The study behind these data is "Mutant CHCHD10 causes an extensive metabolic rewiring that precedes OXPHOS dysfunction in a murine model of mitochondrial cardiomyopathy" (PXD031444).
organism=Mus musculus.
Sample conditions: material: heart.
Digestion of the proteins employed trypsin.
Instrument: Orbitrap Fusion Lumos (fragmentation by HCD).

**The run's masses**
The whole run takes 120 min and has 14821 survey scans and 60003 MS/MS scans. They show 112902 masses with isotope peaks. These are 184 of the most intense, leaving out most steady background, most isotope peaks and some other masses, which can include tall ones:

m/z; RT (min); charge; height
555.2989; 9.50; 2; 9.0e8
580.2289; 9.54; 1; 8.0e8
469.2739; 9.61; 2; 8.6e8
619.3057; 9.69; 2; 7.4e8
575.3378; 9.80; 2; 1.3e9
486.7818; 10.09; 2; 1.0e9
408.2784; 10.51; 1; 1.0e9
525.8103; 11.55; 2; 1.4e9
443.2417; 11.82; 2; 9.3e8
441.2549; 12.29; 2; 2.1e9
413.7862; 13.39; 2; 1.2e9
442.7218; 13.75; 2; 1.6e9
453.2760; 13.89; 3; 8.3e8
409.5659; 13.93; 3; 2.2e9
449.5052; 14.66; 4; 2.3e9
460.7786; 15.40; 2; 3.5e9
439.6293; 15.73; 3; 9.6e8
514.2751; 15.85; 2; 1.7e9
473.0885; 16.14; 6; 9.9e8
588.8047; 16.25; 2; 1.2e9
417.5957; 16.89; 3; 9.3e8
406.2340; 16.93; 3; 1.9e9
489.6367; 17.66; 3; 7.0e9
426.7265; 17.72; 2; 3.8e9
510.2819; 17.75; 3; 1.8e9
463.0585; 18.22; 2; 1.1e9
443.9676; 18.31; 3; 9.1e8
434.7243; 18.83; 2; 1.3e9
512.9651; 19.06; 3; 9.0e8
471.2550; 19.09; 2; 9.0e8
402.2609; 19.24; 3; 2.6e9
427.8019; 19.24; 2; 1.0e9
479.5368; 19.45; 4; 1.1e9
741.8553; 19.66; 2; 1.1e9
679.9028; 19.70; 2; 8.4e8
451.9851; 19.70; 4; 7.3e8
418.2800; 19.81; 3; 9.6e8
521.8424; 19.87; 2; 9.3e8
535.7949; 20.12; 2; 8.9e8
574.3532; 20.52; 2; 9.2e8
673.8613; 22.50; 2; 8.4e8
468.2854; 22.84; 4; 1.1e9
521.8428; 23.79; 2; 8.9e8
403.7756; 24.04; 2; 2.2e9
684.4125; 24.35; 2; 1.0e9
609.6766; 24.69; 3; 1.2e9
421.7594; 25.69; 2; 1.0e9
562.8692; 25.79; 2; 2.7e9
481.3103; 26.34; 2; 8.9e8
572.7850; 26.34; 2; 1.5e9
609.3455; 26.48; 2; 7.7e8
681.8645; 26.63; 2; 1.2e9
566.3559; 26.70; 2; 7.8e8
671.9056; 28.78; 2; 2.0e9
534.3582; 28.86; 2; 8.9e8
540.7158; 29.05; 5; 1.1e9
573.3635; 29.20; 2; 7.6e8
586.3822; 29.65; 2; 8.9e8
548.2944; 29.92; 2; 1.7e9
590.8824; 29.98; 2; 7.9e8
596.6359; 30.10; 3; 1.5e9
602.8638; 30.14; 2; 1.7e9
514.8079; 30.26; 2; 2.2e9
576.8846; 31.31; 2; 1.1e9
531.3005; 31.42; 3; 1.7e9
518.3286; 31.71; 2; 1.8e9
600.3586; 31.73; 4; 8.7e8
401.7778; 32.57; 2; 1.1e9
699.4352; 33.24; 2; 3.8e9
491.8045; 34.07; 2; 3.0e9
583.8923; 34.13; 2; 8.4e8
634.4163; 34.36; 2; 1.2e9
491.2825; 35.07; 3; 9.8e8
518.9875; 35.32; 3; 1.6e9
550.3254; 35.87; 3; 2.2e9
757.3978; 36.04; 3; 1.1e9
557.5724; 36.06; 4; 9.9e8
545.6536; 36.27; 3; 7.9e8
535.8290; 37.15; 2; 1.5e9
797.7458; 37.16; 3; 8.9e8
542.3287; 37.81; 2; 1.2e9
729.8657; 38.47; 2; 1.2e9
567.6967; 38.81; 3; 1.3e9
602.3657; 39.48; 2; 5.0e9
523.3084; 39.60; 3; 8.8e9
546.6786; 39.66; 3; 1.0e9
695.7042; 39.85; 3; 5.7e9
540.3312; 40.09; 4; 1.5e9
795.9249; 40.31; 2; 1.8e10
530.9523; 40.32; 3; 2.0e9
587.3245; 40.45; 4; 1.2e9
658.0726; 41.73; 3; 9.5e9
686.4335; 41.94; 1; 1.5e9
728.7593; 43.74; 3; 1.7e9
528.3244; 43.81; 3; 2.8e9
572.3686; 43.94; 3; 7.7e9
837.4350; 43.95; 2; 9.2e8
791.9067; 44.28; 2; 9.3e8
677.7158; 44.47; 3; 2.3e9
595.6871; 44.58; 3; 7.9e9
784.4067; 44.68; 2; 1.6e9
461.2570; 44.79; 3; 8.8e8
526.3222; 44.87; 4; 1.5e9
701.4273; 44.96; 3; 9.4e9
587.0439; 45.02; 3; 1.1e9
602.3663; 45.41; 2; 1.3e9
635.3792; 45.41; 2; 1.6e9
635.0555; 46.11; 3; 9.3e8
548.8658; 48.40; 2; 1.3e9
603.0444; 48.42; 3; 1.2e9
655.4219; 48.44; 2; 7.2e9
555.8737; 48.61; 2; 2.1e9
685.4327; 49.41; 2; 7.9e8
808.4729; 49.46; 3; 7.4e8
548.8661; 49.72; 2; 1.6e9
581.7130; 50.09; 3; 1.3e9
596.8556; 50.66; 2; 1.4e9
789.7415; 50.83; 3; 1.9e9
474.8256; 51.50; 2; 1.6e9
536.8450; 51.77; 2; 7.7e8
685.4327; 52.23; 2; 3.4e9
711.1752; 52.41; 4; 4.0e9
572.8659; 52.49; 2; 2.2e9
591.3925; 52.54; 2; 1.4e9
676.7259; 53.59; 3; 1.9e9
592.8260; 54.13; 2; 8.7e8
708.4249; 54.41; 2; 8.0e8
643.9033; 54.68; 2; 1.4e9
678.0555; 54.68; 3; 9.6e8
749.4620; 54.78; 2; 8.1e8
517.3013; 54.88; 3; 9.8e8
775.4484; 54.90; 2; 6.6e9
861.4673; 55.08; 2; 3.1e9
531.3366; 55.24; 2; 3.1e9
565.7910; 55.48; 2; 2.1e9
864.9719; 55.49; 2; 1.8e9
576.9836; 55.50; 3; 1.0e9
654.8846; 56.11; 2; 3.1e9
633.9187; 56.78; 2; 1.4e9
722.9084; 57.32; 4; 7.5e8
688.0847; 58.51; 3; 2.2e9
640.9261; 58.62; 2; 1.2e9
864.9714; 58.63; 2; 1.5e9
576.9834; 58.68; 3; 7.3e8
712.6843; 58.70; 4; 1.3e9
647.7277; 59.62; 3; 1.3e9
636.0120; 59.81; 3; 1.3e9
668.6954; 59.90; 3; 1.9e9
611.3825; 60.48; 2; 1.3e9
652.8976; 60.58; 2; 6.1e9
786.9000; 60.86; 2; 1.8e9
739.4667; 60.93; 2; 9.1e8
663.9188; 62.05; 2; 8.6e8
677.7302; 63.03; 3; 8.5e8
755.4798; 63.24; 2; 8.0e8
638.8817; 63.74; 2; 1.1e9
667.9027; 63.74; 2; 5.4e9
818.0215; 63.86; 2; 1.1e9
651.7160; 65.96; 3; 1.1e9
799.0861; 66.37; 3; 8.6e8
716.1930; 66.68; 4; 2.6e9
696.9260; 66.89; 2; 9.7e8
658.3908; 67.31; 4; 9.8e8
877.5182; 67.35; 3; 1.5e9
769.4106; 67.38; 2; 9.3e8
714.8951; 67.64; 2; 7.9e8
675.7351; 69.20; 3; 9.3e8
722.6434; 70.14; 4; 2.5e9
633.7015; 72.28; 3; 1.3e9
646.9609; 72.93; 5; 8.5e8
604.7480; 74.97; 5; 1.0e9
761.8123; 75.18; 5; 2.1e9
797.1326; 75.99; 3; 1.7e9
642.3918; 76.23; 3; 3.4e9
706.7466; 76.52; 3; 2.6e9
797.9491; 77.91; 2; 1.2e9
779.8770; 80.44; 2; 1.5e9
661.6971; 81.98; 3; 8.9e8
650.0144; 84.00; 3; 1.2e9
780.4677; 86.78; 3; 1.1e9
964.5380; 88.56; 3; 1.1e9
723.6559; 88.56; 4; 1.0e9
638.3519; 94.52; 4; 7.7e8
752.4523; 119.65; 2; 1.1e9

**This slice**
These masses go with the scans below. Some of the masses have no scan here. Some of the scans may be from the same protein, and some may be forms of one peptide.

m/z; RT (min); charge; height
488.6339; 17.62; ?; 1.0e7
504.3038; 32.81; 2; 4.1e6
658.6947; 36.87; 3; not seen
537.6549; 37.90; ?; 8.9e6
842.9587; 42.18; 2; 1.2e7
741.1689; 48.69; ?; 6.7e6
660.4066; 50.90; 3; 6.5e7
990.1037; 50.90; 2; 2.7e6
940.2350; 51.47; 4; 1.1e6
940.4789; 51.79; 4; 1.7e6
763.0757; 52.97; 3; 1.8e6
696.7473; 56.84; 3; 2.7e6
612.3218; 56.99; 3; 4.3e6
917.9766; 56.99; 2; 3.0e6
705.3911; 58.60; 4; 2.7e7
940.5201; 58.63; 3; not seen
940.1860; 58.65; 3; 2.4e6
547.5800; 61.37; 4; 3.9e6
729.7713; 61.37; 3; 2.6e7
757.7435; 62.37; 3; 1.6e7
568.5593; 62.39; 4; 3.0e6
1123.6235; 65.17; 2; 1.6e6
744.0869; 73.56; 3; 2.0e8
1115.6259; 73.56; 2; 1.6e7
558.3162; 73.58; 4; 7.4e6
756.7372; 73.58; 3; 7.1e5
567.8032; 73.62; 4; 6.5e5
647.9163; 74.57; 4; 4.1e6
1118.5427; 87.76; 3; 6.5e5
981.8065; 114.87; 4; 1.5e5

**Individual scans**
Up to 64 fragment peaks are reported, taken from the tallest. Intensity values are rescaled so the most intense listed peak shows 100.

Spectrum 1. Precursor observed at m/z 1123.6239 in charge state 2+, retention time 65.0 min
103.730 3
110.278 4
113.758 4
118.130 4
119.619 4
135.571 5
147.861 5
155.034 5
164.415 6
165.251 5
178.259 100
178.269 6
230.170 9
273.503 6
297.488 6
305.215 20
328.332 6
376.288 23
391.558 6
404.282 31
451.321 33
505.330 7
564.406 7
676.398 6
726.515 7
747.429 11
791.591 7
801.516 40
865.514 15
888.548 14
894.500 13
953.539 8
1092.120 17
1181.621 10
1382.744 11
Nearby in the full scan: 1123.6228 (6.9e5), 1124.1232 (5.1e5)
Hits:
1) (tmtpro)-VTNGAFTGEISPGM(ox)IK(tmtpro) (prob. 98%)
Protein: Triosephosphate isomerase (Tpi1, P17751)
Assigned peaks: 451.321 = y1 | 564.406 = y2 | 865.514 = y5 | 404.282 = b1 | 505.330 = b2 | 676.398 = b4 | 747.429 = b5 | 894.500 = b6 | 1181.621 = b9 | 801.516 = y5-CH4SO | 888.548 = y6-CH4SO | 376.288 = a1 | 305.215 = intact tag

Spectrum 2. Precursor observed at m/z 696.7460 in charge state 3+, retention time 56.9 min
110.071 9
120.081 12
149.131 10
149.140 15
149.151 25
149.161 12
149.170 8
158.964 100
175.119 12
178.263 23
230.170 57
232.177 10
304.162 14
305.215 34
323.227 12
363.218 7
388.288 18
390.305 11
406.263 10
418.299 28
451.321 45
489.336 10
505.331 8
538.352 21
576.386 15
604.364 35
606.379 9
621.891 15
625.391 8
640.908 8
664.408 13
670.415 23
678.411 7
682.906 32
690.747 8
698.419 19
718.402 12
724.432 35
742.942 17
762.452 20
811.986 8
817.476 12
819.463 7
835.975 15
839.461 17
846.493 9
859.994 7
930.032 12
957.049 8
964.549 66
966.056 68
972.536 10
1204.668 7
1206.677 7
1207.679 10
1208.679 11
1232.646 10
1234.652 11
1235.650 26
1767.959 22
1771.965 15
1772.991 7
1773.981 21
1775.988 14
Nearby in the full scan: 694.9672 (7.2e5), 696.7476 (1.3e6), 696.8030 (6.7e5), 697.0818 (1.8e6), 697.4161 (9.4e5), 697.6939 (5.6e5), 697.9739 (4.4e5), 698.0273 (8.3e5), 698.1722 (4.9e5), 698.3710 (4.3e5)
Hits:
1) (tmtpro)-IADNVK(tmtpro)DWSK(tmtpro) (prob. 99%)
Protein: Triosephosphate isomerase (Tpi1, P17751)
Assigned peaks: 451.321 = y1 | 538.352 = y2 | 724.432 = y3 | 839.461 = y4 | 742.942 = y7(2+) | 835.975 = y9(2+) | 418.299 = b1 | 489.336 = b2 | 604.364 = b3 | 718.402 = b4 | 817.476 = b5 | 625.391 = b6(2+) | 682.906 = b7(2+) | 819.463 = b9(2+) | 390.305 = a1 | 690.747 = precursor-H2O(3+) | 305.215 = intact tag

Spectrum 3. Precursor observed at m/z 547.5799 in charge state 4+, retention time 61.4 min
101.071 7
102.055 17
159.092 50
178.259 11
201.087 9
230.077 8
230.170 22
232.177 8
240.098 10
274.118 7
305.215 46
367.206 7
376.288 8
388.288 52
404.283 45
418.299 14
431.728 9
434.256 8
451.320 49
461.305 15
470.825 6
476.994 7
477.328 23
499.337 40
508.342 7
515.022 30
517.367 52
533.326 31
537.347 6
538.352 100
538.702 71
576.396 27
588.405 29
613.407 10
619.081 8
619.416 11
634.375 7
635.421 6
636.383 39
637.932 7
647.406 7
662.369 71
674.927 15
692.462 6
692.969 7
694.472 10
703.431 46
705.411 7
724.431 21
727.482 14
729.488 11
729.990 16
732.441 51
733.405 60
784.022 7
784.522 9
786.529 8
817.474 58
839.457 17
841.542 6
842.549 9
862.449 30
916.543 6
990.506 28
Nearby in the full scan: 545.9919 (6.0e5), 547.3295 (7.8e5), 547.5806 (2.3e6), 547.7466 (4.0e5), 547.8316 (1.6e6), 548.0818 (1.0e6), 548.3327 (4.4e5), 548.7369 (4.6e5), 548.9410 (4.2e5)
Against scan 2, this peptide measures about 99.07 Da heavier. The peaks in common include scan 2's y1, y2, y3 and y4. Shifted by that mass: scan 2's b1 to 517.367 (b2 here), b2 to 588.405 (b3 here), b3 to 703.431 (b4 here), b4 to 817.474 (b5 here), b5 to 916.543 (b6 here).
Hits:
1) (tmtpro)-VIADNVK(tmtpro)DWSK(tmtpro) (prob. 99%)
Protein: Triosephosphate isomerase (Tpi1, P17751)
Assigned peaks: 451.320 = y1 | 538.352 = y2 | 724.431 = y3 | 839.457 = y4 | 636.383 = y5(2+) | 404.283 = b1 | 517.367 = b2 | 588.405 = b3 | 703.431 = b4 | 817.474 = b5 | 916.543 = b6 | 674.927 = b7(2+) | 732.441 = b8(2+) | 376.288 = a1 | 230.077 = int. DN | 274.118 = int. WS | 647.406 = int. VK(tmtpro)D | 159.092 = imm. W | 305.215 = intact tag

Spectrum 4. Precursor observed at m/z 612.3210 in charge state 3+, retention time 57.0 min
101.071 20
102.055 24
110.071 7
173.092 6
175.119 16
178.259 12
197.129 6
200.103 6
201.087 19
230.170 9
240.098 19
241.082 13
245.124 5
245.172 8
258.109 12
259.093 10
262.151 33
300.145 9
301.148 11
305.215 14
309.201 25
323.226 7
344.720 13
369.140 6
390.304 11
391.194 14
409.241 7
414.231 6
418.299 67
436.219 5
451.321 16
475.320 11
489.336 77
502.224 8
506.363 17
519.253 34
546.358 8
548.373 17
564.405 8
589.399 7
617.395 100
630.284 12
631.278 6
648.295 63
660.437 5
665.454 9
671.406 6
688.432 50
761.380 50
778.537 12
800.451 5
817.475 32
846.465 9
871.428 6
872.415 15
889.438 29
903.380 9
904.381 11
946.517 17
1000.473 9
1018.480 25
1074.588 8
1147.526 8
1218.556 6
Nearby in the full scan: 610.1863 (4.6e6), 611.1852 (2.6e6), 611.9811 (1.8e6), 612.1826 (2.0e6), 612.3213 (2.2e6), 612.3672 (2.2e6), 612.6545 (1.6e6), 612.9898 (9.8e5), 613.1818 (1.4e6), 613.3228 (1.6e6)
Hits:
1) (tmtpro)-LAQAEEQLEQESR (prob. 99%)
Protein: Myosin-14 (Myh14, Q6URW6)
Assigned peaks: 175.119 = y1 | 262.151 = y2 | 391.194 = y3 | 519.253 = y4 | 648.295 = y5 | 761.380 = y6 | 889.438 = y7 | 1018.480 = y8 | 1147.526 = y9 | 1218.556 = y10 | 418.299 = b1 | 489.336 = b2 | 617.395 = b3 | 688.432 = b4 | 817.475 = b5 | 946.517 = b6 | 245.124 = y2-NH3 | 502.224 = y4-NH3 | 630.284 = y5-H2O | 871.428 = y7-H2O | 872.415 = y7-NH3 | 436.219 = y7-H2O(2+) | 1000.473 = y8-H2O | 671.406 = b4-NH3 | 800.451 = b5-NH3 | 390.304 = a1 | 589.399 = a3 | 660.437 = a4 | 173.092 = int. AE-CO | 200.103 = int. AQ | 201.087 = int. AE | 240.098 = int. EQ-H2O | 241.082 = int. EE-H2O | 258.109 = int. EQ | 259.093 = int. EE | 101.071 = imm. Q | 102.055 = imm. E | 305.215 = intact tag

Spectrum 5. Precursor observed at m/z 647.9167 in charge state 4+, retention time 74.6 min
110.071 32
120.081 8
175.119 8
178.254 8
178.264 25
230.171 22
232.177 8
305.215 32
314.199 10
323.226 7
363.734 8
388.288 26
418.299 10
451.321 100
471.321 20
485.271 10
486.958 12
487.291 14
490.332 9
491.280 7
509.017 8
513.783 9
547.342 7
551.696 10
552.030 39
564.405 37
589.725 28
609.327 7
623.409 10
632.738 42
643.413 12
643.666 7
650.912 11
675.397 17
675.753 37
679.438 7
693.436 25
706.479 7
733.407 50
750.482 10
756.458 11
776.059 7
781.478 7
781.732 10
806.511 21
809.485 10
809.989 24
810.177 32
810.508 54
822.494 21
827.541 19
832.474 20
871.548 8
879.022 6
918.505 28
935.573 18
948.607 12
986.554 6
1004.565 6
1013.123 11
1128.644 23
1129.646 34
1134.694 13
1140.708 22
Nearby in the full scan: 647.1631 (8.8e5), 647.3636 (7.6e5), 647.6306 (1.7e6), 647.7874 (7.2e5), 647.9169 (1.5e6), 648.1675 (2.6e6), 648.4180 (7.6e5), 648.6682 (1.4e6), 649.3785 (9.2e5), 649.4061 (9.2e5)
Hits:
1) (tmtpro)-K(tmtpro)K(tmtpro)LELELEELK(tmtpro) (prob. 99%)
Protein: Myosin-14 (Myh14, Q6URW6)
Assigned peaks: 451.321 = y1 | 564.405 = y2 | 822.494 = y4 | 935.573 = y5 | 706.479 = b4(2+) | 471.321 = b4(3+) | 509.017 = b5(3+) | 827.541 = b6(2+) | 552.030 = b6(3+) | 589.725 = b7(3+) | 948.607 = b8(2+) | 632.738 = b8(3+) | 1013.123 = b9(2+) | 675.753 = b9(3+) | 643.413 = precursor-H2O(4+) | 643.666 = precursor-NH3(4+) | 305.215 = intact tag

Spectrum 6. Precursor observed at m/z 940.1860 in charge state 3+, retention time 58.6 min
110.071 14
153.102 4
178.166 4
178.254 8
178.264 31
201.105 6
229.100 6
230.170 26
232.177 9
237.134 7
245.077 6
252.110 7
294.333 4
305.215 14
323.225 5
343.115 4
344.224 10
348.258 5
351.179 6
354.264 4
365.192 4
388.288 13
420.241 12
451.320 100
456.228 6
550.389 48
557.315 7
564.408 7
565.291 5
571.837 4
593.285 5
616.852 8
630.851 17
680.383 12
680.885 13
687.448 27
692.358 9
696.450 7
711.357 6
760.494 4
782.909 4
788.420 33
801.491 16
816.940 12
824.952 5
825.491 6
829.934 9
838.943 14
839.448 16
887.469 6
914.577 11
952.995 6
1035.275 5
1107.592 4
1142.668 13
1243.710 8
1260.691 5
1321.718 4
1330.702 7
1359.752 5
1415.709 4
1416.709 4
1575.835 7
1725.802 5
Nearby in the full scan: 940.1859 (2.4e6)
Hits:
1) (tmtpro)-DK(tmtpro)C(cam)TFVTDTPMLNHVK(tmtpro) (prob. 99%)
Protein: Nebulette (Nebl, B7ZCI2)
Assigned peaks: 451.320 = y1 | 550.389 = y2 | 687.448 = y3 | 344.224 = y3(2+) | 801.491 = y4 | 914.577 = y5 | 1142.668 = y7 | 571.837 = y7(2+) | 1243.710 = y8 | 420.241 = b1 | 557.315 = b4(2+) | 1260.691 = b5 | 630.851 = b5(2+) | 1359.752 = b6 | 680.383 = b6(2+) | 1575.835 = b8 | 788.420 = b8(2+) | 838.943 = b9(2+) | 887.469 = b10(2+) | 952.995 = b11(2+) | 829.934 = b9-H2O(2+) | 201.105 = int. PM-CO | 229.100 = int. PM | 237.134 = int. HV | 252.110 = int. NH | 351.179 = int. NHV | 365.192 = int. LNH | 456.228 = int. PMLN | 593.285 = int. PMLNH | 692.358 = int. PMLNHV | 110.071 = imm. H | 305.215 = intact tag | 680.885 = b6(2+)+i | 839.448 = b9(2+)+i

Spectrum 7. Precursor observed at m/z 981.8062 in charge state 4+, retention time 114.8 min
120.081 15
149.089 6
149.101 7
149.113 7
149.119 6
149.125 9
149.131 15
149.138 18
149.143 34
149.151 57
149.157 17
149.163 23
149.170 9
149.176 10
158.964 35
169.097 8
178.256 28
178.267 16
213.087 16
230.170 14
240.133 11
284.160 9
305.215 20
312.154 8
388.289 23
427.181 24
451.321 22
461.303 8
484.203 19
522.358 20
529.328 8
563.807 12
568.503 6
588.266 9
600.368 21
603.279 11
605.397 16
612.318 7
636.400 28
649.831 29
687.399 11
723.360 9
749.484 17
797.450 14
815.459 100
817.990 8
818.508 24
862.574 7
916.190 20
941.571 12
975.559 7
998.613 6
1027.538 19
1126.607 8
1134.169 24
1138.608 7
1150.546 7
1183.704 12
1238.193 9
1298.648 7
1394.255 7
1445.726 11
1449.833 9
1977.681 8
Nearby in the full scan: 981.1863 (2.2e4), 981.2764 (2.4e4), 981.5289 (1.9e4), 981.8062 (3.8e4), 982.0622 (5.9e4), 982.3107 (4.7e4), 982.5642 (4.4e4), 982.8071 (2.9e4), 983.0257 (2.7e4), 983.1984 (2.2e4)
Hits:
1) (tmtpro)-E(-h2o)LASQPDVDGFLVGGASLK(tmtpro)PEFVDIINAK(tmtpro) (prob. 85%)
2) something unlisted (prob. 15%)
Protein: Triosephosphate isomerase (Tpi1, P17751)
Assigned peaks: 451.321 = y1 | 522.358 = y2 | 636.400 = y3 | 749.484 = y4 | 862.574 = y5 | 1449.833 = y10 | 941.571 = y11(2+) | 1134.169 = y16(2+) | 1183.704 = y17(2+) | 529.328 = b2 | 600.368 = b3 | 687.399 = b4 | 815.459 = b5 | 1027.538 = b7 | 1126.607 = b8 | 1298.648 = b10 | 1445.726 = b11 | 1238.193 = b19(2+) | 797.450 = b5-H2O | 312.154 = int. PDV | 427.181 = int. PDVD | 484.203 = int. PDVDG | 588.266 = int. PEFVD | 120.081 = imm. F | 305.215 = intact tag

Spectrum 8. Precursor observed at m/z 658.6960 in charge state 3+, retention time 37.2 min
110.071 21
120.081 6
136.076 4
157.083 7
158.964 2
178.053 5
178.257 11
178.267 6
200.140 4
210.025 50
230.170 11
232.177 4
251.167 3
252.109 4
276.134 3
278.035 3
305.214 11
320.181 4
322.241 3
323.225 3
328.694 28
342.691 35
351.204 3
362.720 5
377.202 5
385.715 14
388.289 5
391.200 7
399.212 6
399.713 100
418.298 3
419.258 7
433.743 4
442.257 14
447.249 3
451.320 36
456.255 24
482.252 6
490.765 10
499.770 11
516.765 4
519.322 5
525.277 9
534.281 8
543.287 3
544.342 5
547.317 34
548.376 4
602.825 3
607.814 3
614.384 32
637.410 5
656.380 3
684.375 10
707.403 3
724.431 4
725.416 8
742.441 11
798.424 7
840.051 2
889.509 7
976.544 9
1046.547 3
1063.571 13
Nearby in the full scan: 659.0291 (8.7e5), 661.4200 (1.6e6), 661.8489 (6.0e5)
Hits:
1) (tmtpro)-NQHNISSFQYK(tmtpro) (prob. 99%)
Protein: a variant or close relative of Nebulette (Nebl, B7ZCI2)
Assigned peaks: 451.320 = y1 | 614.384 = y2 | 742.441 = y3 | 889.509 = y4 | 976.544 = y5 | 1063.571 = y6 | 419.258 = b1 | 547.317 = b2 | 684.375 = b3 | 342.691 = b3(2+) | 798.424 = b4 | 399.713 = b4(2+) | 456.255 = b5(2+) | 499.770 = b6(2+) | 543.287 = b7(2+) | 724.431 = y3-H2O | 725.416 = y3-NH3 | 1046.547 = y6-NH3 | 391.200 = b4-NH3(2+) | 447.249 = b5-H2O(2+) | 490.765 = b6-H2O(2+) | 534.281 = b7-H2O(2+) | 607.814 = b8-H2O(2+) | 519.322 = a2 | 656.380 = a3 | 252.109 = int. HN | 276.134 = int. FQ | 110.071 = imm. H | 120.081 = imm. F | 136.076 = imm. Y | 305.214 = intact tag

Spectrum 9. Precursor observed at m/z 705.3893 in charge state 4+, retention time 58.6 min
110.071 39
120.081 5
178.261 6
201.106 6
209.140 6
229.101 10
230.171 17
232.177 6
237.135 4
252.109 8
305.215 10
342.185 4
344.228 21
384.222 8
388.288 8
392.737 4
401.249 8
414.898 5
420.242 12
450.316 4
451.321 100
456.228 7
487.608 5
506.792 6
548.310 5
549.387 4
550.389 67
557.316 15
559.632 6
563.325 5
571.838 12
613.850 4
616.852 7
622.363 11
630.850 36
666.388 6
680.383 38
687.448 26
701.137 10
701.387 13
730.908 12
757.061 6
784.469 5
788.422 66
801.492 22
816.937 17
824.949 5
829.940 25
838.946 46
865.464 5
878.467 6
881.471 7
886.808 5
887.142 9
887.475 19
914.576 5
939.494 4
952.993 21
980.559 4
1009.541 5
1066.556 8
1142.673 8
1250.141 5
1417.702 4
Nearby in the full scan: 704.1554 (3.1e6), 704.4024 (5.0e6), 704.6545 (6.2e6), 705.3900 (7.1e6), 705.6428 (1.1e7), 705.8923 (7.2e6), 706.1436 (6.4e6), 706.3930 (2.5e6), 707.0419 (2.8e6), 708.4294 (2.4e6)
Same neutral mass as scan 6, at another charge and at about the same time. The peaks in common include that scan's y1, y2, y3, y3(2+), y4, y5, y7 and y7(2+).
Hits:
1) (tmtpro)-DK(tmtpro)C(cam)TFVTDTPMLNHVK(tmtpro) (prob. 99%)
Protein: Nebulette (Nebl, B7ZCI2)
Assigned peaks: 451.321 = y1 | 550.389 = y2 | 687.448 = y3 | 344.228 = y3(2+) | 801.492 = y4 | 401.249 = y4(2+) | 914.576 = y5 | 1142.673 = y7 | 571.838 = y7(2+) | 622.363 = y8(2+) | 420.242 = b1 | 506.792 = b3(2+) | 557.316 = b4(2+) | 630.850 = b5(2+) | 680.383 = b6(2+) | 730.908 = b7(2+) | 788.422 = b8(2+) | 838.946 = b9(2+) | 887.475 = b10(2+) | 952.993 = b11(2+) | 1009.541 = b12(2+) | 1066.556 = b13(2+) | 757.061 = b14(3+) | 784.469 = y4-NH3 | 392.737 = y4-NH3(2+) | 563.325 = y7-NH3(2+) | 613.850 = y8-NH3(2+) | 548.310 = b4-H2O(2+) | 829.940 = b9-H2O(2+) | 878.467 = b10-H2O(2+) | 701.137 = precursor-NH3(4+) | 201.106 = int. PM-CO | 209.140 = int. HV-CO | 229.101 = int. PM | 237.135 = int. HV | 252.109 = int. NH | 342.185 = int. PML | 456.228 = int. PMLN | 110.071 = imm. H | 120.081 = imm. F | 305.215 = intact tag | 701.387 = precursor-NH3(4+)+i

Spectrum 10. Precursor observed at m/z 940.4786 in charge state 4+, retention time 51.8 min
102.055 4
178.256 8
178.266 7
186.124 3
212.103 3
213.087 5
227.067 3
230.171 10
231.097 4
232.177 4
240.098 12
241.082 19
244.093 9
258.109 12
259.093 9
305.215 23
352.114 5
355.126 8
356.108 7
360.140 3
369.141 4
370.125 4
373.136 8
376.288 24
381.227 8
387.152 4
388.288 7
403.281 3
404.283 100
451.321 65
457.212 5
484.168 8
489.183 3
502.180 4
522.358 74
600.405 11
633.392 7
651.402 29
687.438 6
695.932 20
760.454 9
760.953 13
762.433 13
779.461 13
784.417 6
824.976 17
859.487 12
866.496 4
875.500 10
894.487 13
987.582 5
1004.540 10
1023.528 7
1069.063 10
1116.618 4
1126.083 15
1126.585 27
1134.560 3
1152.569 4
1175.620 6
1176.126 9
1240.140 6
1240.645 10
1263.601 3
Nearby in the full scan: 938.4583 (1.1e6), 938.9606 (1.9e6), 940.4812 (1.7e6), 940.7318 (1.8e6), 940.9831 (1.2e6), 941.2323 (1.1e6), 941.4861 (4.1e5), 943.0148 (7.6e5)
Hits:
1) (tmtpro)-VPVSGDVK(tmtpro)EETEEENVEQEEN(deam)QEAK(tmtpro) (prob. 98%)
Protein: Nebulette (Nebl, B7ZCI2)
Assigned peaks: 451.321 = y1 | 522.358 = y2 | 651.402 = y3 | 779.461 = y4 | 894.487 = y5 | 1023.528 = y6 | 1152.569 = y7 | 404.283 = b1 | 600.405 = b3 | 687.438 = b4 | 859.487 = b6 | 695.932 = b8(2+) | 760.454 = b9(2+) | 824.976 = b10(2+) | 875.500 = b11(2+) | 1004.540 = b13(2+) | 1069.063 = b14(2+) | 1126.083 = b15(2+) | 1175.620 = b16(2+) | 1240.140 = b17(2+) | 633.392 = y3-H2O | 762.433 = y4-NH3 | 381.227 = y4-H2O(2+) | 1134.560 = y7-H2O | 1263.601 = y8-NH3 | 866.496 = b11-H2O(2+) | 376.288 = a1 | 213.087 = int. ET-H2O | 231.097 = int. ET | 240.098 = int. EQ-H2O | 241.082 = int. EE-H2O | 244.093 = int. EN | 258.109 = int. EQ | 259.093 = int. EE | 355.126 = int. EEN-H2O | 360.140 = int. EET | 369.141 = int. EQE-H2O | 373.136 = int. EEN | 387.152 = int. EQE | 489.183 = int. EETE | 502.180 = int. EEEN | 102.055 = imm. E | 305.215 = intact tag | 760.953 = b9(2+)+i | 1126.585 = b15(2+)+i | 1176.126 = b16(2+)+i | 1240.645 = b17(2+)+i

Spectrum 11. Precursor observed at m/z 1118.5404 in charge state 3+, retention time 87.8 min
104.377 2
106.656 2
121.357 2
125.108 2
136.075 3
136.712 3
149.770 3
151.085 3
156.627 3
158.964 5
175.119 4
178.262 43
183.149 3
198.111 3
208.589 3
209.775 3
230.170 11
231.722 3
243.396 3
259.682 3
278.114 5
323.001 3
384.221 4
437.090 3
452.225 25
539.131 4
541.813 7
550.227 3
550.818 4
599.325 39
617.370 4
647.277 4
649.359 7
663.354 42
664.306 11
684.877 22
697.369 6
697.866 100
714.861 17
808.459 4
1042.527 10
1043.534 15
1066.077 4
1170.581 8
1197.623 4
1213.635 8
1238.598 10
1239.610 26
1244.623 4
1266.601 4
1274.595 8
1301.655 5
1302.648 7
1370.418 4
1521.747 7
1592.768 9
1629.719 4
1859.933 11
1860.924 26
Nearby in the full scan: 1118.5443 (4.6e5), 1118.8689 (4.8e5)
Hits: no peptide assigned

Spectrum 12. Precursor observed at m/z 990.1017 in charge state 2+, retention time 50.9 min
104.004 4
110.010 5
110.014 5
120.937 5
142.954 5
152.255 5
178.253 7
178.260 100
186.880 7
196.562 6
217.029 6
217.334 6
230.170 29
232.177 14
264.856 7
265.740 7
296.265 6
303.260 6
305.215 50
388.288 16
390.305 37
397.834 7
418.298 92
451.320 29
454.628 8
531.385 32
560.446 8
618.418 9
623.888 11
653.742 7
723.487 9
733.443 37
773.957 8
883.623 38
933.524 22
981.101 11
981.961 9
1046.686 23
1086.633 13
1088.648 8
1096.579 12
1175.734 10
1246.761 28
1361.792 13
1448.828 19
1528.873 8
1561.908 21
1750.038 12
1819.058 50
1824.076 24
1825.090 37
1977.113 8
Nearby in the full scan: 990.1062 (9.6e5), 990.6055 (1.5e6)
Hits:
1) (tmtpro)-IISDAEYK(tmtpro)K(tmtpro) (prob. 99%)
Protein: Nebulette (Nebl, B7ZCI2)
Assigned peaks: 451.320 = y1 | 883.623 = y2 | 1046.686 = y3 | 1175.734 = y4 | 1246.761 = y5 | 623.888 = y5(2+) | 1361.792 = y6 | 1448.828 = y7 | 1561.908 = y8 | 418.298 = b1 | 531.385 = b2 | 618.418 = b3 | 733.443 = b4 | 933.524 = b6 | 1096.579 = b7 | 390.305 = a1 | 981.101 = precursor-H2O(2+) | 305.215 = intact tag

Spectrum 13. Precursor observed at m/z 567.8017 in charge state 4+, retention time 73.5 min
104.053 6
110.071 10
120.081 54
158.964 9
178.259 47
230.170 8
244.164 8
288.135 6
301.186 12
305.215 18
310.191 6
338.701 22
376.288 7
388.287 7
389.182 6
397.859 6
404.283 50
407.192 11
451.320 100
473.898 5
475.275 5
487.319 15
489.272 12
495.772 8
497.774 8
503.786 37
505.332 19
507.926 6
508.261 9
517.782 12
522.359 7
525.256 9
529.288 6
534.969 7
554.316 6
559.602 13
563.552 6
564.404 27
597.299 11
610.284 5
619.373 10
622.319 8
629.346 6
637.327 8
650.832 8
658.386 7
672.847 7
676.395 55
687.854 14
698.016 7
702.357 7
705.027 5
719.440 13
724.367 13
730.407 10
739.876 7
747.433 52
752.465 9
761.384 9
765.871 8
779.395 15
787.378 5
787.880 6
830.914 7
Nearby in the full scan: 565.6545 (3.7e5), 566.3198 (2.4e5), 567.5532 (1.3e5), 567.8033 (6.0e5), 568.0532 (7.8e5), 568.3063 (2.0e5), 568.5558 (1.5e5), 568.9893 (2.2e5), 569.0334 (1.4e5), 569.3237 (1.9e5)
Relative to scan 1, the neutral mass is about 21.94 Da heavier. The peaks in common include scan 1's b1, b2, b4, b5, y1 and y2.
Hits:
1) (tmtpro)-VTNGAFTGEISPGMIK(tmtpro) with a calcium ion in place of two protons (+37.947 Da) (unlocalised) (prob. 90%)
Protein: Triosephosphate isomerase (Tpi1, P17751)
Assigned peaks: 451.320 = y1 | 564.404 = y2 | 752.465 = y4 | 637.327 = y9(2+) | 687.854 = y10(2+) | 761.384 = y11(2+) | 404.283 = b1 | 505.332 = b2 | 619.373 = b3 | 676.395 = b4 | 747.433 = b5 | 487.319 = b2-H2O | 658.386 = b4-H2O | 730.407 = b5-NH3 | 376.288 = a1 | 719.440 = a5 | 563.552 = precursor-NH3(4+) | 104.053 = imm. M | 120.081 = imm. F | 305.215 = intact tag

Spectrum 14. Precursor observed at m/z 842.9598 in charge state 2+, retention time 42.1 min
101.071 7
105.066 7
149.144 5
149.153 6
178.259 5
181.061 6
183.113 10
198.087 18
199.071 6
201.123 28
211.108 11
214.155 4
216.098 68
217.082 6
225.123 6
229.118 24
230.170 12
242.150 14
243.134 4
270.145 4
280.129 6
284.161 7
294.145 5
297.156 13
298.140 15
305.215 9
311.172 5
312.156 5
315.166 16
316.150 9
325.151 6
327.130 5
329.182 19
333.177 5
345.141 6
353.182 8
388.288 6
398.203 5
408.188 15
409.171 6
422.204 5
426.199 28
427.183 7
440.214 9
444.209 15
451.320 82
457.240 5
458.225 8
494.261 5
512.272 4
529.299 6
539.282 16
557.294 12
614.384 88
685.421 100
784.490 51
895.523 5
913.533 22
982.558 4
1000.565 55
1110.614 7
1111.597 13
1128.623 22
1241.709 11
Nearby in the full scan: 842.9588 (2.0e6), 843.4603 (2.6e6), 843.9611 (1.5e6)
Hits:
1) EVSQLQSEVAYK(tmtpro) (prob. 99%)
Protein: Nebulette (Nebl, B7ZCI2)
Assigned peaks: 451.320 = y1 | 614.384 = y2 | 685.421 = y3 | 784.490 = y4 | 913.533 = y5 | 1000.565 = y6 | 1128.623 = y7 | 1241.709 = y8 | 229.118 = b2 | 316.150 = b3 | 444.209 = b4 | 557.294 = b5 | 895.523 = y5-H2O | 982.558 = y6-H2O | 1110.614 = y7-H2O | 1111.597 = y7-NH3 | 211.108 = b2-H2O | 298.140 = b3-H2O | 426.199 = b4-H2O | 427.183 = b4-NH3 | 539.282 = b5-H2O | 201.123 = a2 | 529.299 = a5 | 198.087 = int. SQ-H2O | 199.071 = int. SE-H2O | 214.155 = int. QL-CO | 216.098 = int. SQ | 217.082 = int. SE | 242.150 = int. QL | 297.156 = int. VSQ-H2O | 311.172 = int. SQL-H2O | 315.166 = int. VSQ | 327.130 = int. QSE-H2O | 329.182 = int. SQL | 345.141 = int. QSE | 457.240 = int. SQLQ | 458.225 = int. LQSE | 101.071 = imm. Q | 305.215 = intact tag

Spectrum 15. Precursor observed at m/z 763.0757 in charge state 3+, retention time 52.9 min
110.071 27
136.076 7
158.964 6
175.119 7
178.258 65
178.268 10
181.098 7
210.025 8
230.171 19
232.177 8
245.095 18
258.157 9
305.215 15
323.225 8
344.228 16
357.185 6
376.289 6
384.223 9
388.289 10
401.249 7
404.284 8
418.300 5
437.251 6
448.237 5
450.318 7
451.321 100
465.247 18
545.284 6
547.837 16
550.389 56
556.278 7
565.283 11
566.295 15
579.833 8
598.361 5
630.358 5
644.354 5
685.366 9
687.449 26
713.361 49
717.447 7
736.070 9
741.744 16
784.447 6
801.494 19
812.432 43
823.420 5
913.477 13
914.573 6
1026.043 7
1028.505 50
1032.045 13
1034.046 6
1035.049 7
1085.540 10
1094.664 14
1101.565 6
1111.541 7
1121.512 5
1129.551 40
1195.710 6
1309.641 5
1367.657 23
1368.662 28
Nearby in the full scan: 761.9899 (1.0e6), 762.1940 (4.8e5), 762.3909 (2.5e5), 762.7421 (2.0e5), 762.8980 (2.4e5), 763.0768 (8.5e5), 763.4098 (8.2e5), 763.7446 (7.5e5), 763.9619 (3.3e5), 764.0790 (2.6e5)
Compared with scan 9, the neutral mass is about 531.32 Da lighter. Shared peaks include scan 9's y1, y2, y3, y3(2+), y4, y4(2+) and y5.
Hits:
1) (tmtpro)-C(cam)TFVTDTPM(ox)LNHVK(tmtpro) (prob. 99%)
Protein: Nebulette (Nebl, B7ZCI2)
Assigned peaks: 451.321 = y1 | 550.389 = y2 | 687.449 = y3 | 344.228 = y3(2+) | 801.494 = y4 | 401.249 = y4(2+) | 914.573 = y5 | 579.833 = y7(2+) | 630.358 = y8(2+) | 465.247 = b1 | 566.295 = b2 | 713.361 = b3 | 812.432 = b4 | 913.477 = b5 | 1028.505 = b6 | 1129.551 = b7 | 1094.664 = y7-CH4SO | 547.837 = y7-CH4SO(2+) | 1195.710 = y8-CH4SO | 598.361 = y8-CH4SO(2+) | 1111.541 = b7-H2O | 1309.641 = b9-CH4SO | 437.251 = a1 | 685.366 = a3 | 1101.565 = a7 | 741.744 = precursor-CH4SO(3+) | 245.095 = int. PM(ox) | 110.071 = imm. H | 305.215 = intact tag

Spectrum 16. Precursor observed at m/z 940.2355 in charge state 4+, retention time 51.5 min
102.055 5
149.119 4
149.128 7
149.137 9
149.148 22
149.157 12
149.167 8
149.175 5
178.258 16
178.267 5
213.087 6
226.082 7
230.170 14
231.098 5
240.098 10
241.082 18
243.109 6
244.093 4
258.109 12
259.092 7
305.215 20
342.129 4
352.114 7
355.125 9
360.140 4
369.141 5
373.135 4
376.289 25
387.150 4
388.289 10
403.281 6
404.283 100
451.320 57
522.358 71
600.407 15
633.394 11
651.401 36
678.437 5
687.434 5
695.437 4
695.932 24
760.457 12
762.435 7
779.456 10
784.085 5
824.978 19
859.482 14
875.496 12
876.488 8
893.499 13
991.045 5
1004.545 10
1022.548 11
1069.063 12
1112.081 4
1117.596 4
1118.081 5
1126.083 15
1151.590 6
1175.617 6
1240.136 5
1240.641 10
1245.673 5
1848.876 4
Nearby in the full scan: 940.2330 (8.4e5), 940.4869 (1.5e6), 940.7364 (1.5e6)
Compared with scan 10, this peptide measures about 0.97 Da lighter. Recurring here: that scan's b14(2+), b15(2+), b16(2+), b17(2+), y1, y2, y3 and y4. Moved by the same mass: that scan's y5 to 893.499, y6 to 1022.548, y7 to 1151.590.
Hits:
1) (tmtpro)-VPVSGDVK(tmtpro)EETEEENVEQEENQEAK(tmtpro) (prob. 99%)
Protein: Nebulette (Nebl, B7ZCI2)
Assigned peaks: 451.320 = y1 | 522.358 = y2 | 651.401 = y3 | 779.456 = y4 | 893.499 = y5 | 1022.548 = y6 | 1151.590 = y7 | 404.283 = b1 | 600.407 = b3 | 687.434 = b4 | 859.482 = b6 | 695.932 = b8(2+) | 760.457 = b9(2+) | 824.978 = b10(2+) | 875.496 = b11(2+) | 1004.545 = b13(2+) | 1069.063 = b14(2+) | 1126.083 = b15(2+) | 1175.617 = b16(2+) | 1240.136 = b17(2+) | 633.394 = y3-H2O | 762.435 = y4-NH3 | 876.488 = y5-NH3 | 376.289 = a1 | 213.087 = int. ET-H2O | 226.082 = int. EN-H2O | 231.098 = int. ET | 240.098 = int. EQ-H2O | 241.082 = int. EE-H2O | 243.109 = int. NQ | 244.093 = int. EN | 258.109 = int. EQ | 259.092 = int. EE | 342.129 = int. EET-H2O | 355.125 = int. EEN-H2O | 360.140 = int. EET | 369.141 = int. EQE-H2O | 373.135 = int. EEN | 387.150 = int. EQE | 102.055 = imm. E | 305.215 = intact tag | 1240.641 = b17(2+)+i

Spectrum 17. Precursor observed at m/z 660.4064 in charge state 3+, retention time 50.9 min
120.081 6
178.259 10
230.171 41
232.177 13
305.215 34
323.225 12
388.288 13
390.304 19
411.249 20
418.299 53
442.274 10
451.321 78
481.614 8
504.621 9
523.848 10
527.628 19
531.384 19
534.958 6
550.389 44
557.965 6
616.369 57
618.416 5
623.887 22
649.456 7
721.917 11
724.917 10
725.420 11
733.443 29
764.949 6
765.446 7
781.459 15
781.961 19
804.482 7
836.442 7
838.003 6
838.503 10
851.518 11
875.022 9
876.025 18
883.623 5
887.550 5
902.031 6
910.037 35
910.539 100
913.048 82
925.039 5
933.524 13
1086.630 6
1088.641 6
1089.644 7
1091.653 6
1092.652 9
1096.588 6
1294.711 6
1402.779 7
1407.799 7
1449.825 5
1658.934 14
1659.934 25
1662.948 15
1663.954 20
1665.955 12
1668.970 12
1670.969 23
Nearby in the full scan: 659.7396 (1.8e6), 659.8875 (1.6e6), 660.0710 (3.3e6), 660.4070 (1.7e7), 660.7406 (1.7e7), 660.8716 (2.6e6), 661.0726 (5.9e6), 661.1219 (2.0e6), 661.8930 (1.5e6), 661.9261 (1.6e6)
The same neutral mass as scan 12, in a different charge state and at about the same time. Recurring here: that scan's b2, b3, b4, b6, b7, y1, y2 and y5(2+).
Hits:
1) (tmtpro)-IISDAEYK(tmtpro)K(tmtpro) (prob. 99%)
Protein: Nebulette (Nebl, B7ZCI2)
Assigned peaks: 451.321 = y1 | 883.623 = y2 | 523.848 = y3(2+) | 623.887 = y5(2+) | 724.917 = y7(2+) | 781.459 = y8(2+) | 418.299 = b1 | 531.384 = b2 | 618.416 = b3 | 733.443 = b4 | 804.482 = b5 | 933.524 = b6 | 1096.588 = b7 | 764.949 = b8(2+) | 390.304 = a1 | 725.420 = int. EYK(tmtpro) | 305.215 = intact tag | 765.446 = b8(2+)+i | 781.961 = y8(2+)+i

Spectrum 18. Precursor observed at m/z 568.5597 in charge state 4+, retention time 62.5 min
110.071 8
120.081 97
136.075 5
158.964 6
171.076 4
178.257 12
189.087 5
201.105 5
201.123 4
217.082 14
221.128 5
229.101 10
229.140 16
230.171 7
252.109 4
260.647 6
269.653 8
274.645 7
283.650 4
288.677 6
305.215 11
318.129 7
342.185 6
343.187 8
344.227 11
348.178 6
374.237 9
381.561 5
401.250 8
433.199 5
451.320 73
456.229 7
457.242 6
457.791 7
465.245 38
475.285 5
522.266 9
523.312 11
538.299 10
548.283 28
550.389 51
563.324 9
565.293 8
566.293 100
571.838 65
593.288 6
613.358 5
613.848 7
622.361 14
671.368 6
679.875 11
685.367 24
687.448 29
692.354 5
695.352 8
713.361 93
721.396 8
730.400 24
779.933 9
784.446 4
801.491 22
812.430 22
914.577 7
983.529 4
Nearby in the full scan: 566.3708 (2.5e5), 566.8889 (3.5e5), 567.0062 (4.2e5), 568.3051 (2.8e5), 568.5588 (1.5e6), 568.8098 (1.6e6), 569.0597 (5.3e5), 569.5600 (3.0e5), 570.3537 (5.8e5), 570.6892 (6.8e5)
Compared with scan 15, the neutral mass is about 16.00 Da lighter. The peaks in common include scan 15's b4, y1, y2, y3, y3(2+), y4, y4(2+) and y5. Moved by the same mass, divided by the ion's charge: scan 15's y7(2+) to 571.838, y8(2+) to 622.361.
Hits:
1) (tmtpro)-C(cam)TFVTDTPMLNHVK(tmtpro) (prob. 99%)
Protein: Nebulette (Nebl, B7ZCI2)
Assigned peaks: 451.320 = y1 | 550.389 = y2 | 687.448 = y3 | 344.227 = y3(2+) | 801.491 = y4 | 401.250 = y4(2+) | 914.577 = y5 | 457.791 = y5(2+) | 523.312 = y6(2+) | 571.838 = y7(2+) | 381.561 = y7(3+) | 622.361 = y8(2+) | 679.875 = y9(2+) | 730.400 = y10(2+) | 779.933 = y11(2+) | 465.245 = b1 | 566.293 = b2 | 713.361 = b3 | 812.430 = b4 | 563.324 = y7-NH3(2+) | 613.358 = y8-H2O(2+) | 613.848 = y8-NH3(2+) | 671.368 = y9-NH3(2+) | 721.396 = y10-H2O(2+) | 548.283 = b2-H2O | 695.352 = b3-H2O | 538.299 = a2 | 685.367 = a3 | 189.087 = int. TD-CO | 201.105 = int. PM-CO | 201.123 = int. VT | 217.082 = int. TD | 229.101 = int. PM | 252.109 = int. NH | 318.129 = int. TDT | 342.185 = int. PML | 456.229 = int. PMLN | 593.288 = int. PMLNH | 692.354 = int. PMLNHV | 110.071 = imm. H | 120.081 = imm. F | 305.215 = intact tag

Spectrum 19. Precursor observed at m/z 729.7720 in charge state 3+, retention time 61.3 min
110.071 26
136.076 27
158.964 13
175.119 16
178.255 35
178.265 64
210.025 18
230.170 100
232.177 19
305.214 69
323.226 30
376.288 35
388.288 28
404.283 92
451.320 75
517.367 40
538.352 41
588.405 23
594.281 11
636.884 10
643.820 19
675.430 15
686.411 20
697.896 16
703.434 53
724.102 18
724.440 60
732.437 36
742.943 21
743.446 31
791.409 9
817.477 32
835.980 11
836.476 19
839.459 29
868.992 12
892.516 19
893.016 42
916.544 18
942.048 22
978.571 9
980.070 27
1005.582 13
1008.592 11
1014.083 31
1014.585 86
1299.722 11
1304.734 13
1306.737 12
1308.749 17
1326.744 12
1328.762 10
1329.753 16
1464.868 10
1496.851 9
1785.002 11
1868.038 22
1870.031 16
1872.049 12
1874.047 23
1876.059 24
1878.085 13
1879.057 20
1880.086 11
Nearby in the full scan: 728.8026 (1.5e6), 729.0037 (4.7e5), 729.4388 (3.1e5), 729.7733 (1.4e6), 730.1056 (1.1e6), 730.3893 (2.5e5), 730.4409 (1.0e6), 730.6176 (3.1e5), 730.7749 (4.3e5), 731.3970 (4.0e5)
The same neutral mass as scan 3, in a different charge state and at about the same time. Shared peaks include scan 3's b4, b5, b6, b8(2+), y1, y2, y3 and y4.
Hits:
1) (tmtpro)-VIADNVK(tmtpro)DWSK(tmtpro) (prob. 99%)
Protein: Triosephosphate isomerase (Tpi1, P17751)
Assigned peaks: 451.320 = y1 | 538.352 = y2 | 724.440 = y3 | 839.459 = y4 | 742.943 = y7(2+) | 835.980 = y9(2+) | 892.516 = y10(2+) | 404.283 = b1 | 517.367 = b2 | 588.405 = b3 | 703.434 = b4 | 817.477 = b5 | 916.544 = b6 | 732.437 = b8(2+) | 868.992 = b10(2+) | 376.288 = a1 | 724.102 = precursor-NH3(3+) | 305.214 = intact tag | 743.446 = y7(2+)+i | 836.476 = y9(2+)+i

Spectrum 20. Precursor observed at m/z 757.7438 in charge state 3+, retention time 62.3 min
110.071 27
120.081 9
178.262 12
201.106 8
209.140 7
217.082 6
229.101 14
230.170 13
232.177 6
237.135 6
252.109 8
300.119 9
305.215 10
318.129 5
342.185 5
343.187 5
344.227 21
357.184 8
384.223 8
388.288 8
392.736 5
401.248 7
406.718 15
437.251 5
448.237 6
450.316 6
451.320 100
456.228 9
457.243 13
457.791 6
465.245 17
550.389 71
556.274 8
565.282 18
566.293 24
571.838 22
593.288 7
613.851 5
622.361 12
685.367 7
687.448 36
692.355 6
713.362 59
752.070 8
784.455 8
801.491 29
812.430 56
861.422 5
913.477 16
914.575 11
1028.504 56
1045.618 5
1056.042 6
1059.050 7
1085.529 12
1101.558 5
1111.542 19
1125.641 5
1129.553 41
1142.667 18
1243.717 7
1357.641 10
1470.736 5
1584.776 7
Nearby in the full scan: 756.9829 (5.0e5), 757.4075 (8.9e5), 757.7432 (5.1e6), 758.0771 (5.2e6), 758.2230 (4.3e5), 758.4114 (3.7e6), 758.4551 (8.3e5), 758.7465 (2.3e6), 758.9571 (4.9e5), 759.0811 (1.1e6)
The same neutral mass as scan 18, in a different charge state and at about the same time. The peaks in common include that scan's y3, y3(2+), y4, y4(2+), y5, y5(2+), y7(2+) and y8(2+).
Hits:
1) (tmtpro)-C(cam)TFVTDTPMLNHVK(tmtpro) (prob. 99%)
Protein: Nebulette (Nebl, B7ZCI2)
Assigned peaks: 451.320 = y1 | 550.389 = y2 | 687.448 = y3 | 344.227 = y3(2+) | 801.491 = y4 | 401.248 = y4(2+) | 914.575 = y5 | 457.791 = y5(2+) | 1045.618 = y6 | 1142.667 = y7 | 571.838 = y7(2+) | 1243.717 = y8 | 622.361 = y8(2+) | 465.245 = b1 | 566.293 = b2 | 713.362 = b3 | 812.430 = b4 | 913.477 = b5 | 1028.504 = b6 | 1129.553 = b7 | 1357.641 = b9 | 1470.736 = b10 | 1584.776 = b11 | 861.422 = b12(2+) | 392.736 = y4-NH3(2+) | 1125.641 = y7-NH3 | 613.851 = y8-NH3(2+) | 1111.542 = b7-H2O | 437.251 = a1 | 685.367 = a3 | 1101.558 = a7 | 752.070 = precursor-NH3(3+) | 201.106 = int. PM-CO | 209.140 = int. HV-CO | 217.082 = int. TD | 229.101 = int. PM | 237.135 = int. HV | 252.109 = int. NH | 300.119 = int. TDT-H2O | 318.129 = int. TDT | 342.185 = int. PML | 456.228 = int. PMLN | 593.288 = int. PMLNH | 692.355 = int. PMLNHV | 110.071 = imm. H | 120.081 = imm. F | 305.215 = intact tag

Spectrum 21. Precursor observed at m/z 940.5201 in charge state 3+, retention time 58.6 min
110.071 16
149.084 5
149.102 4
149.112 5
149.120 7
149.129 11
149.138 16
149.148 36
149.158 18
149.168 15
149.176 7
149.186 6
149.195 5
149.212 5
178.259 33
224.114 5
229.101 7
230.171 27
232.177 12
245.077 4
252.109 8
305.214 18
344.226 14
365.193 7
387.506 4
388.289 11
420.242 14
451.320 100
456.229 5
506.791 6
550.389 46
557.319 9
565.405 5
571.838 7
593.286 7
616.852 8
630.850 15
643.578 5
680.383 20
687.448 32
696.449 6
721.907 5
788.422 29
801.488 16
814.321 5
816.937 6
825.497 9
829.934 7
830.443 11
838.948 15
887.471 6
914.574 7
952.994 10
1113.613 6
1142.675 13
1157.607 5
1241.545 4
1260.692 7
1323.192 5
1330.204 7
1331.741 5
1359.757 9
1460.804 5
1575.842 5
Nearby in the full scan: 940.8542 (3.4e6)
Hits:
1) (tmtpro)-DK(tmtpro)C(cam)TFVTDTPMLNHVK(tmtpro) as its M+1 isotope (prob. 99%)
Protein: Nebulette (Nebl, B7ZCI2)
Assigned peaks: 451.320 = y1 | 550.389 = y2 | 687.448 = y3 | 344.226 = y3(2+) | 801.488 = y4 | 914.574 = y5 | 1142.675 = y7 | 571.838 = y7(2+) | 420.242 = b1 | 506.791 = b3(2+) | 1113.613 = b4 | 557.319 = b4(2+) | 1260.692 = b5 | 630.850 = b5(2+) | 1359.757 = b6 | 680.383 = b6(2+) | 1460.804 = b7 | 1575.842 = b8 | 788.422 = b8(2+) | 838.948 = b9(2+) | 887.471 = b10(2+) | 952.994 = b11(2+) | 721.907 = b7-H2O(2+) | 829.934 = b9-H2O(2+) | 224.114 = int. NH-CO | 229.101 = int. PM | 252.109 = int. NH | 365.193 = int. LNH | 456.229 = int. PMLN | 593.286 = int. PMLNH | 110.071 = imm. H | 305.214 = intact tag

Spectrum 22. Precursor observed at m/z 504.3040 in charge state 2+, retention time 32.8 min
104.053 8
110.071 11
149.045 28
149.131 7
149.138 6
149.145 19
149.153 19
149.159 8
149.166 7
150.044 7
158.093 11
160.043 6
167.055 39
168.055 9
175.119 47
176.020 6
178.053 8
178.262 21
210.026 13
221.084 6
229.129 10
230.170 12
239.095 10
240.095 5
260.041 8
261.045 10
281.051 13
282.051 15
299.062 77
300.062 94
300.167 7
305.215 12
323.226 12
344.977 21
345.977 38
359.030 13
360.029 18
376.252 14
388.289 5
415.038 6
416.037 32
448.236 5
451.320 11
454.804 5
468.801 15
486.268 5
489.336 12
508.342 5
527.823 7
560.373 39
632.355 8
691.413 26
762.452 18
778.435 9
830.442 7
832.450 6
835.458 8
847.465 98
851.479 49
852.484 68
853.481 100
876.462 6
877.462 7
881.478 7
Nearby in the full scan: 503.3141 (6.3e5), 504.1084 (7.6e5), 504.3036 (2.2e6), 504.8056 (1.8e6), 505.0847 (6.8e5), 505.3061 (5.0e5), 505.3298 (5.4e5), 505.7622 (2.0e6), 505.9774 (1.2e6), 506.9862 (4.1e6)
Hits:
1) (tmtpro)-ALAMAAR (prob. 99%)
Protein: Myosin-14 (Myh14, Q6URW6)
Assigned peaks: 175.119 = y1 | 448.236 = y4 | 632.355 = y6 | 376.252 = b1 | 489.336 = b2 | 560.373 = b3 | 691.413 = b4 | 762.452 = b5 | 158.093 = y1-NH3 | 229.129 = y2-NH3 | 300.167 = y3-NH3 | 104.053 = imm. M | 305.215 = intact tag

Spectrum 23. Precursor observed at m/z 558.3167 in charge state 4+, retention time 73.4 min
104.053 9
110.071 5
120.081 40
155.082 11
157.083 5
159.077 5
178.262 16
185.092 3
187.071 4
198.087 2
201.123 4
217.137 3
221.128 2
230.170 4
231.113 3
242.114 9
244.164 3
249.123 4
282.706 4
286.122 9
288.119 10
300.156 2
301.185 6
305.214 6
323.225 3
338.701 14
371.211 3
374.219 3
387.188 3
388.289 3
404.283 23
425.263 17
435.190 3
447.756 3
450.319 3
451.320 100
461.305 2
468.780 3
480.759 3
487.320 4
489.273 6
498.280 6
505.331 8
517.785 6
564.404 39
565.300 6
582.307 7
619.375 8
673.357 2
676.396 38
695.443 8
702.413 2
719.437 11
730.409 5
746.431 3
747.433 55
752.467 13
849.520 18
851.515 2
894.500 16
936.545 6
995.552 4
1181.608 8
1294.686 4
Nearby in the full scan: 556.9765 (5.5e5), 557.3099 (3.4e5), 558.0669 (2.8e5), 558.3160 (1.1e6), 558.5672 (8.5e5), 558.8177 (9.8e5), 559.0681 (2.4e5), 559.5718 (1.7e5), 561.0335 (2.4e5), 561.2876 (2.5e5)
Relative to scan 1, this peptide measures about 16.00 Da lighter. Recurring here: that scan's b1, b2, b4, b5, b6, b9, y1 and y2. Shifted by that mass: that scan's y5 to 849.520.
Hits:
1) (tmtpro)-VTNGAFTGEISPGMIK(tmtpro) (prob. 99%)
Protein: Triosephosphate isomerase (Tpi1, P17751)
Assigned peaks: 451.320 = y1 | 564.404 = y2 | 282.706 = y2(2+) | 695.443 = y3 | 752.467 = y4 | 849.520 = y5 | 425.263 = y5(2+) | 936.545 = y6 | 468.780 = y6(2+) | 404.283 = b1 | 505.331 = b2 | 619.375 = b3 | 676.396 = b4 | 747.433 = b5 | 894.500 = b6 | 995.552 = b7 | 1181.608 = b9 | 1294.686 = b10 | 487.320 = b2-H2O | 730.409 = b5-NH3 | 719.437 = a5 | 155.082 = int. PG | 159.077 = int. TG | 185.092 = int. SP | 187.071 = int. GE | 201.123 = int. IS | 221.128 = int. FT-CO | 231.113 = int. FT-H2O | 242.114 = int. SPG | 249.123 = int. FT | 286.122 = int. PGM | 288.119 = int. TGE | 300.156 = int. GEI | 387.188 = int. GEIS | 435.190 = int. FTGE | 104.053 = imm. M | 120.081 = imm. F | 305.214 = intact tag

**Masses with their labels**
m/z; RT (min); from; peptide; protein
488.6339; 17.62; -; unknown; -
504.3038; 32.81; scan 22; (tmtpro)-ALAMAAR; Myh14
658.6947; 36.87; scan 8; (tmtpro)-NQHNISSFQYK(tmtpro); a variant or close relative of Nebl
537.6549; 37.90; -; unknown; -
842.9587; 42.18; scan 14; EVSQLQSEVAYK(tmtpro); Nebl
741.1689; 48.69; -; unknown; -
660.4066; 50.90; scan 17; (tmtpro)-IISDAEYK(tmtpro)K(tmtpro); Nebl
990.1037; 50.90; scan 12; (tmtpro)-IISDAEYK(tmtpro)K(tmtpro); Nebl
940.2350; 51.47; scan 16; (tmtpro)-VPVSGDVK(tmtpro)EETEEENVEQEENQEAK(tmtpro); Nebl
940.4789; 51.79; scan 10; (tmtpro)-VPVSGDVK(tmtpro)EETEEENVEQEEN(deam)QEAK(tmtpro); Nebl
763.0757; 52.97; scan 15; (tmtpro)-C(cam)TFVTDTPM(ox)LNHVK(tmtpro); Nebl
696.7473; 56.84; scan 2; (tmtpro)-IADNVK(tmtpro)DWSK(tmtpro); Tpi1
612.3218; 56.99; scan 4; (tmtpro)-LAQAEEQLEQESR; Myh14
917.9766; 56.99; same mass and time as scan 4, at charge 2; (tmtpro)-LAQAEEQLEQESR; Myh14
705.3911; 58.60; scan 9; (tmtpro)-DK(tmtpro)C(cam)TFVTDTPMLNHVK(tmtpro); Nebl
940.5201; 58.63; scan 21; (tmtpro)-DK(tmtpro)C(cam)TFVTDTPMLNHVK(tmtpro) as its M+1 isotope; Nebl
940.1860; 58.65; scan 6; (tmtpro)-DK(tmtpro)C(cam)TFVTDTPMLNHVK(tmtpro); Nebl
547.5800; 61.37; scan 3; (tmtpro)-VIADNVK(tmtpro)DWSK(tmtpro); Tpi1
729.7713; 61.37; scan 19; (tmtpro)-VIADNVK(tmtpro)DWSK(tmtpro); Tpi1
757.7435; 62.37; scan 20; (tmtpro)-C(cam)TFVTDTPMLNHVK(tmtpro); Nebl
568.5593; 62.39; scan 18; (tmtpro)-C(cam)TFVTDTPMLNHVK(tmtpro); Nebl
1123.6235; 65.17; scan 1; (tmtpro)-VTNGAFTGEISPGM(ox)IK(tmtpro); Tpi1
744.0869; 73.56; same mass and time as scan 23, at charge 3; (tmtpro)-VTNGAFTGEISPGMIK(tmtpro); Tpi1
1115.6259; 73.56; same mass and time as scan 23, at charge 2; (tmtpro)-VTNGAFTGEISPGMIK(tmtpro); Tpi1
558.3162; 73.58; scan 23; (tmtpro)-VTNGAFTGEISPGMIK(tmtpro); Tpi1
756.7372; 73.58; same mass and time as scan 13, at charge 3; (tmtpro)-VTNGAFTGEISPGMIK(tmtpro) and a calcium ion in place of two protons (+37.947 Da), position not fixed by the fragments; Tpi1
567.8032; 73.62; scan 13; (tmtpro)-VTNGAFTGEISPGMIK(tmtpro) plus a calcium ion in place of two protons (+37.947 Da), site not determined; Tpi1
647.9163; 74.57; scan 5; (tmtpro)-K(tmtpro)K(tmtpro)LELELEELK(tmtpro); Myh14
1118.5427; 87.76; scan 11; unknown; -
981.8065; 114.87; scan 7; (tmtpro)-E(-h2o)LASQPDVDGFLVGGASLK(tmtpro)PEFVDIINAK(tmtpro); Tpi1

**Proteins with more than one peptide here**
- Scans 1, 2, 3, 7, 13, 19 and 23: 4 peptides of Triosephosphate isomerase (Tpi1, P17751). These scans cover residues 70-85, 150-160 and 220-248 of its 249 residues.
- Scans 4, 5 and 22: 3 peptides of Myosin-14 (Myh14, Q6URW6). These scans cover residues 1634-1651 and 1844-1856 of its 2000 residues.
- Scans 6, 8, 9, 10, 12, 14, 15, 16, 17, 18, 20 and 21: 6 peptides of Nebulette (Nebl, B7ZCI2) or of its close relatives.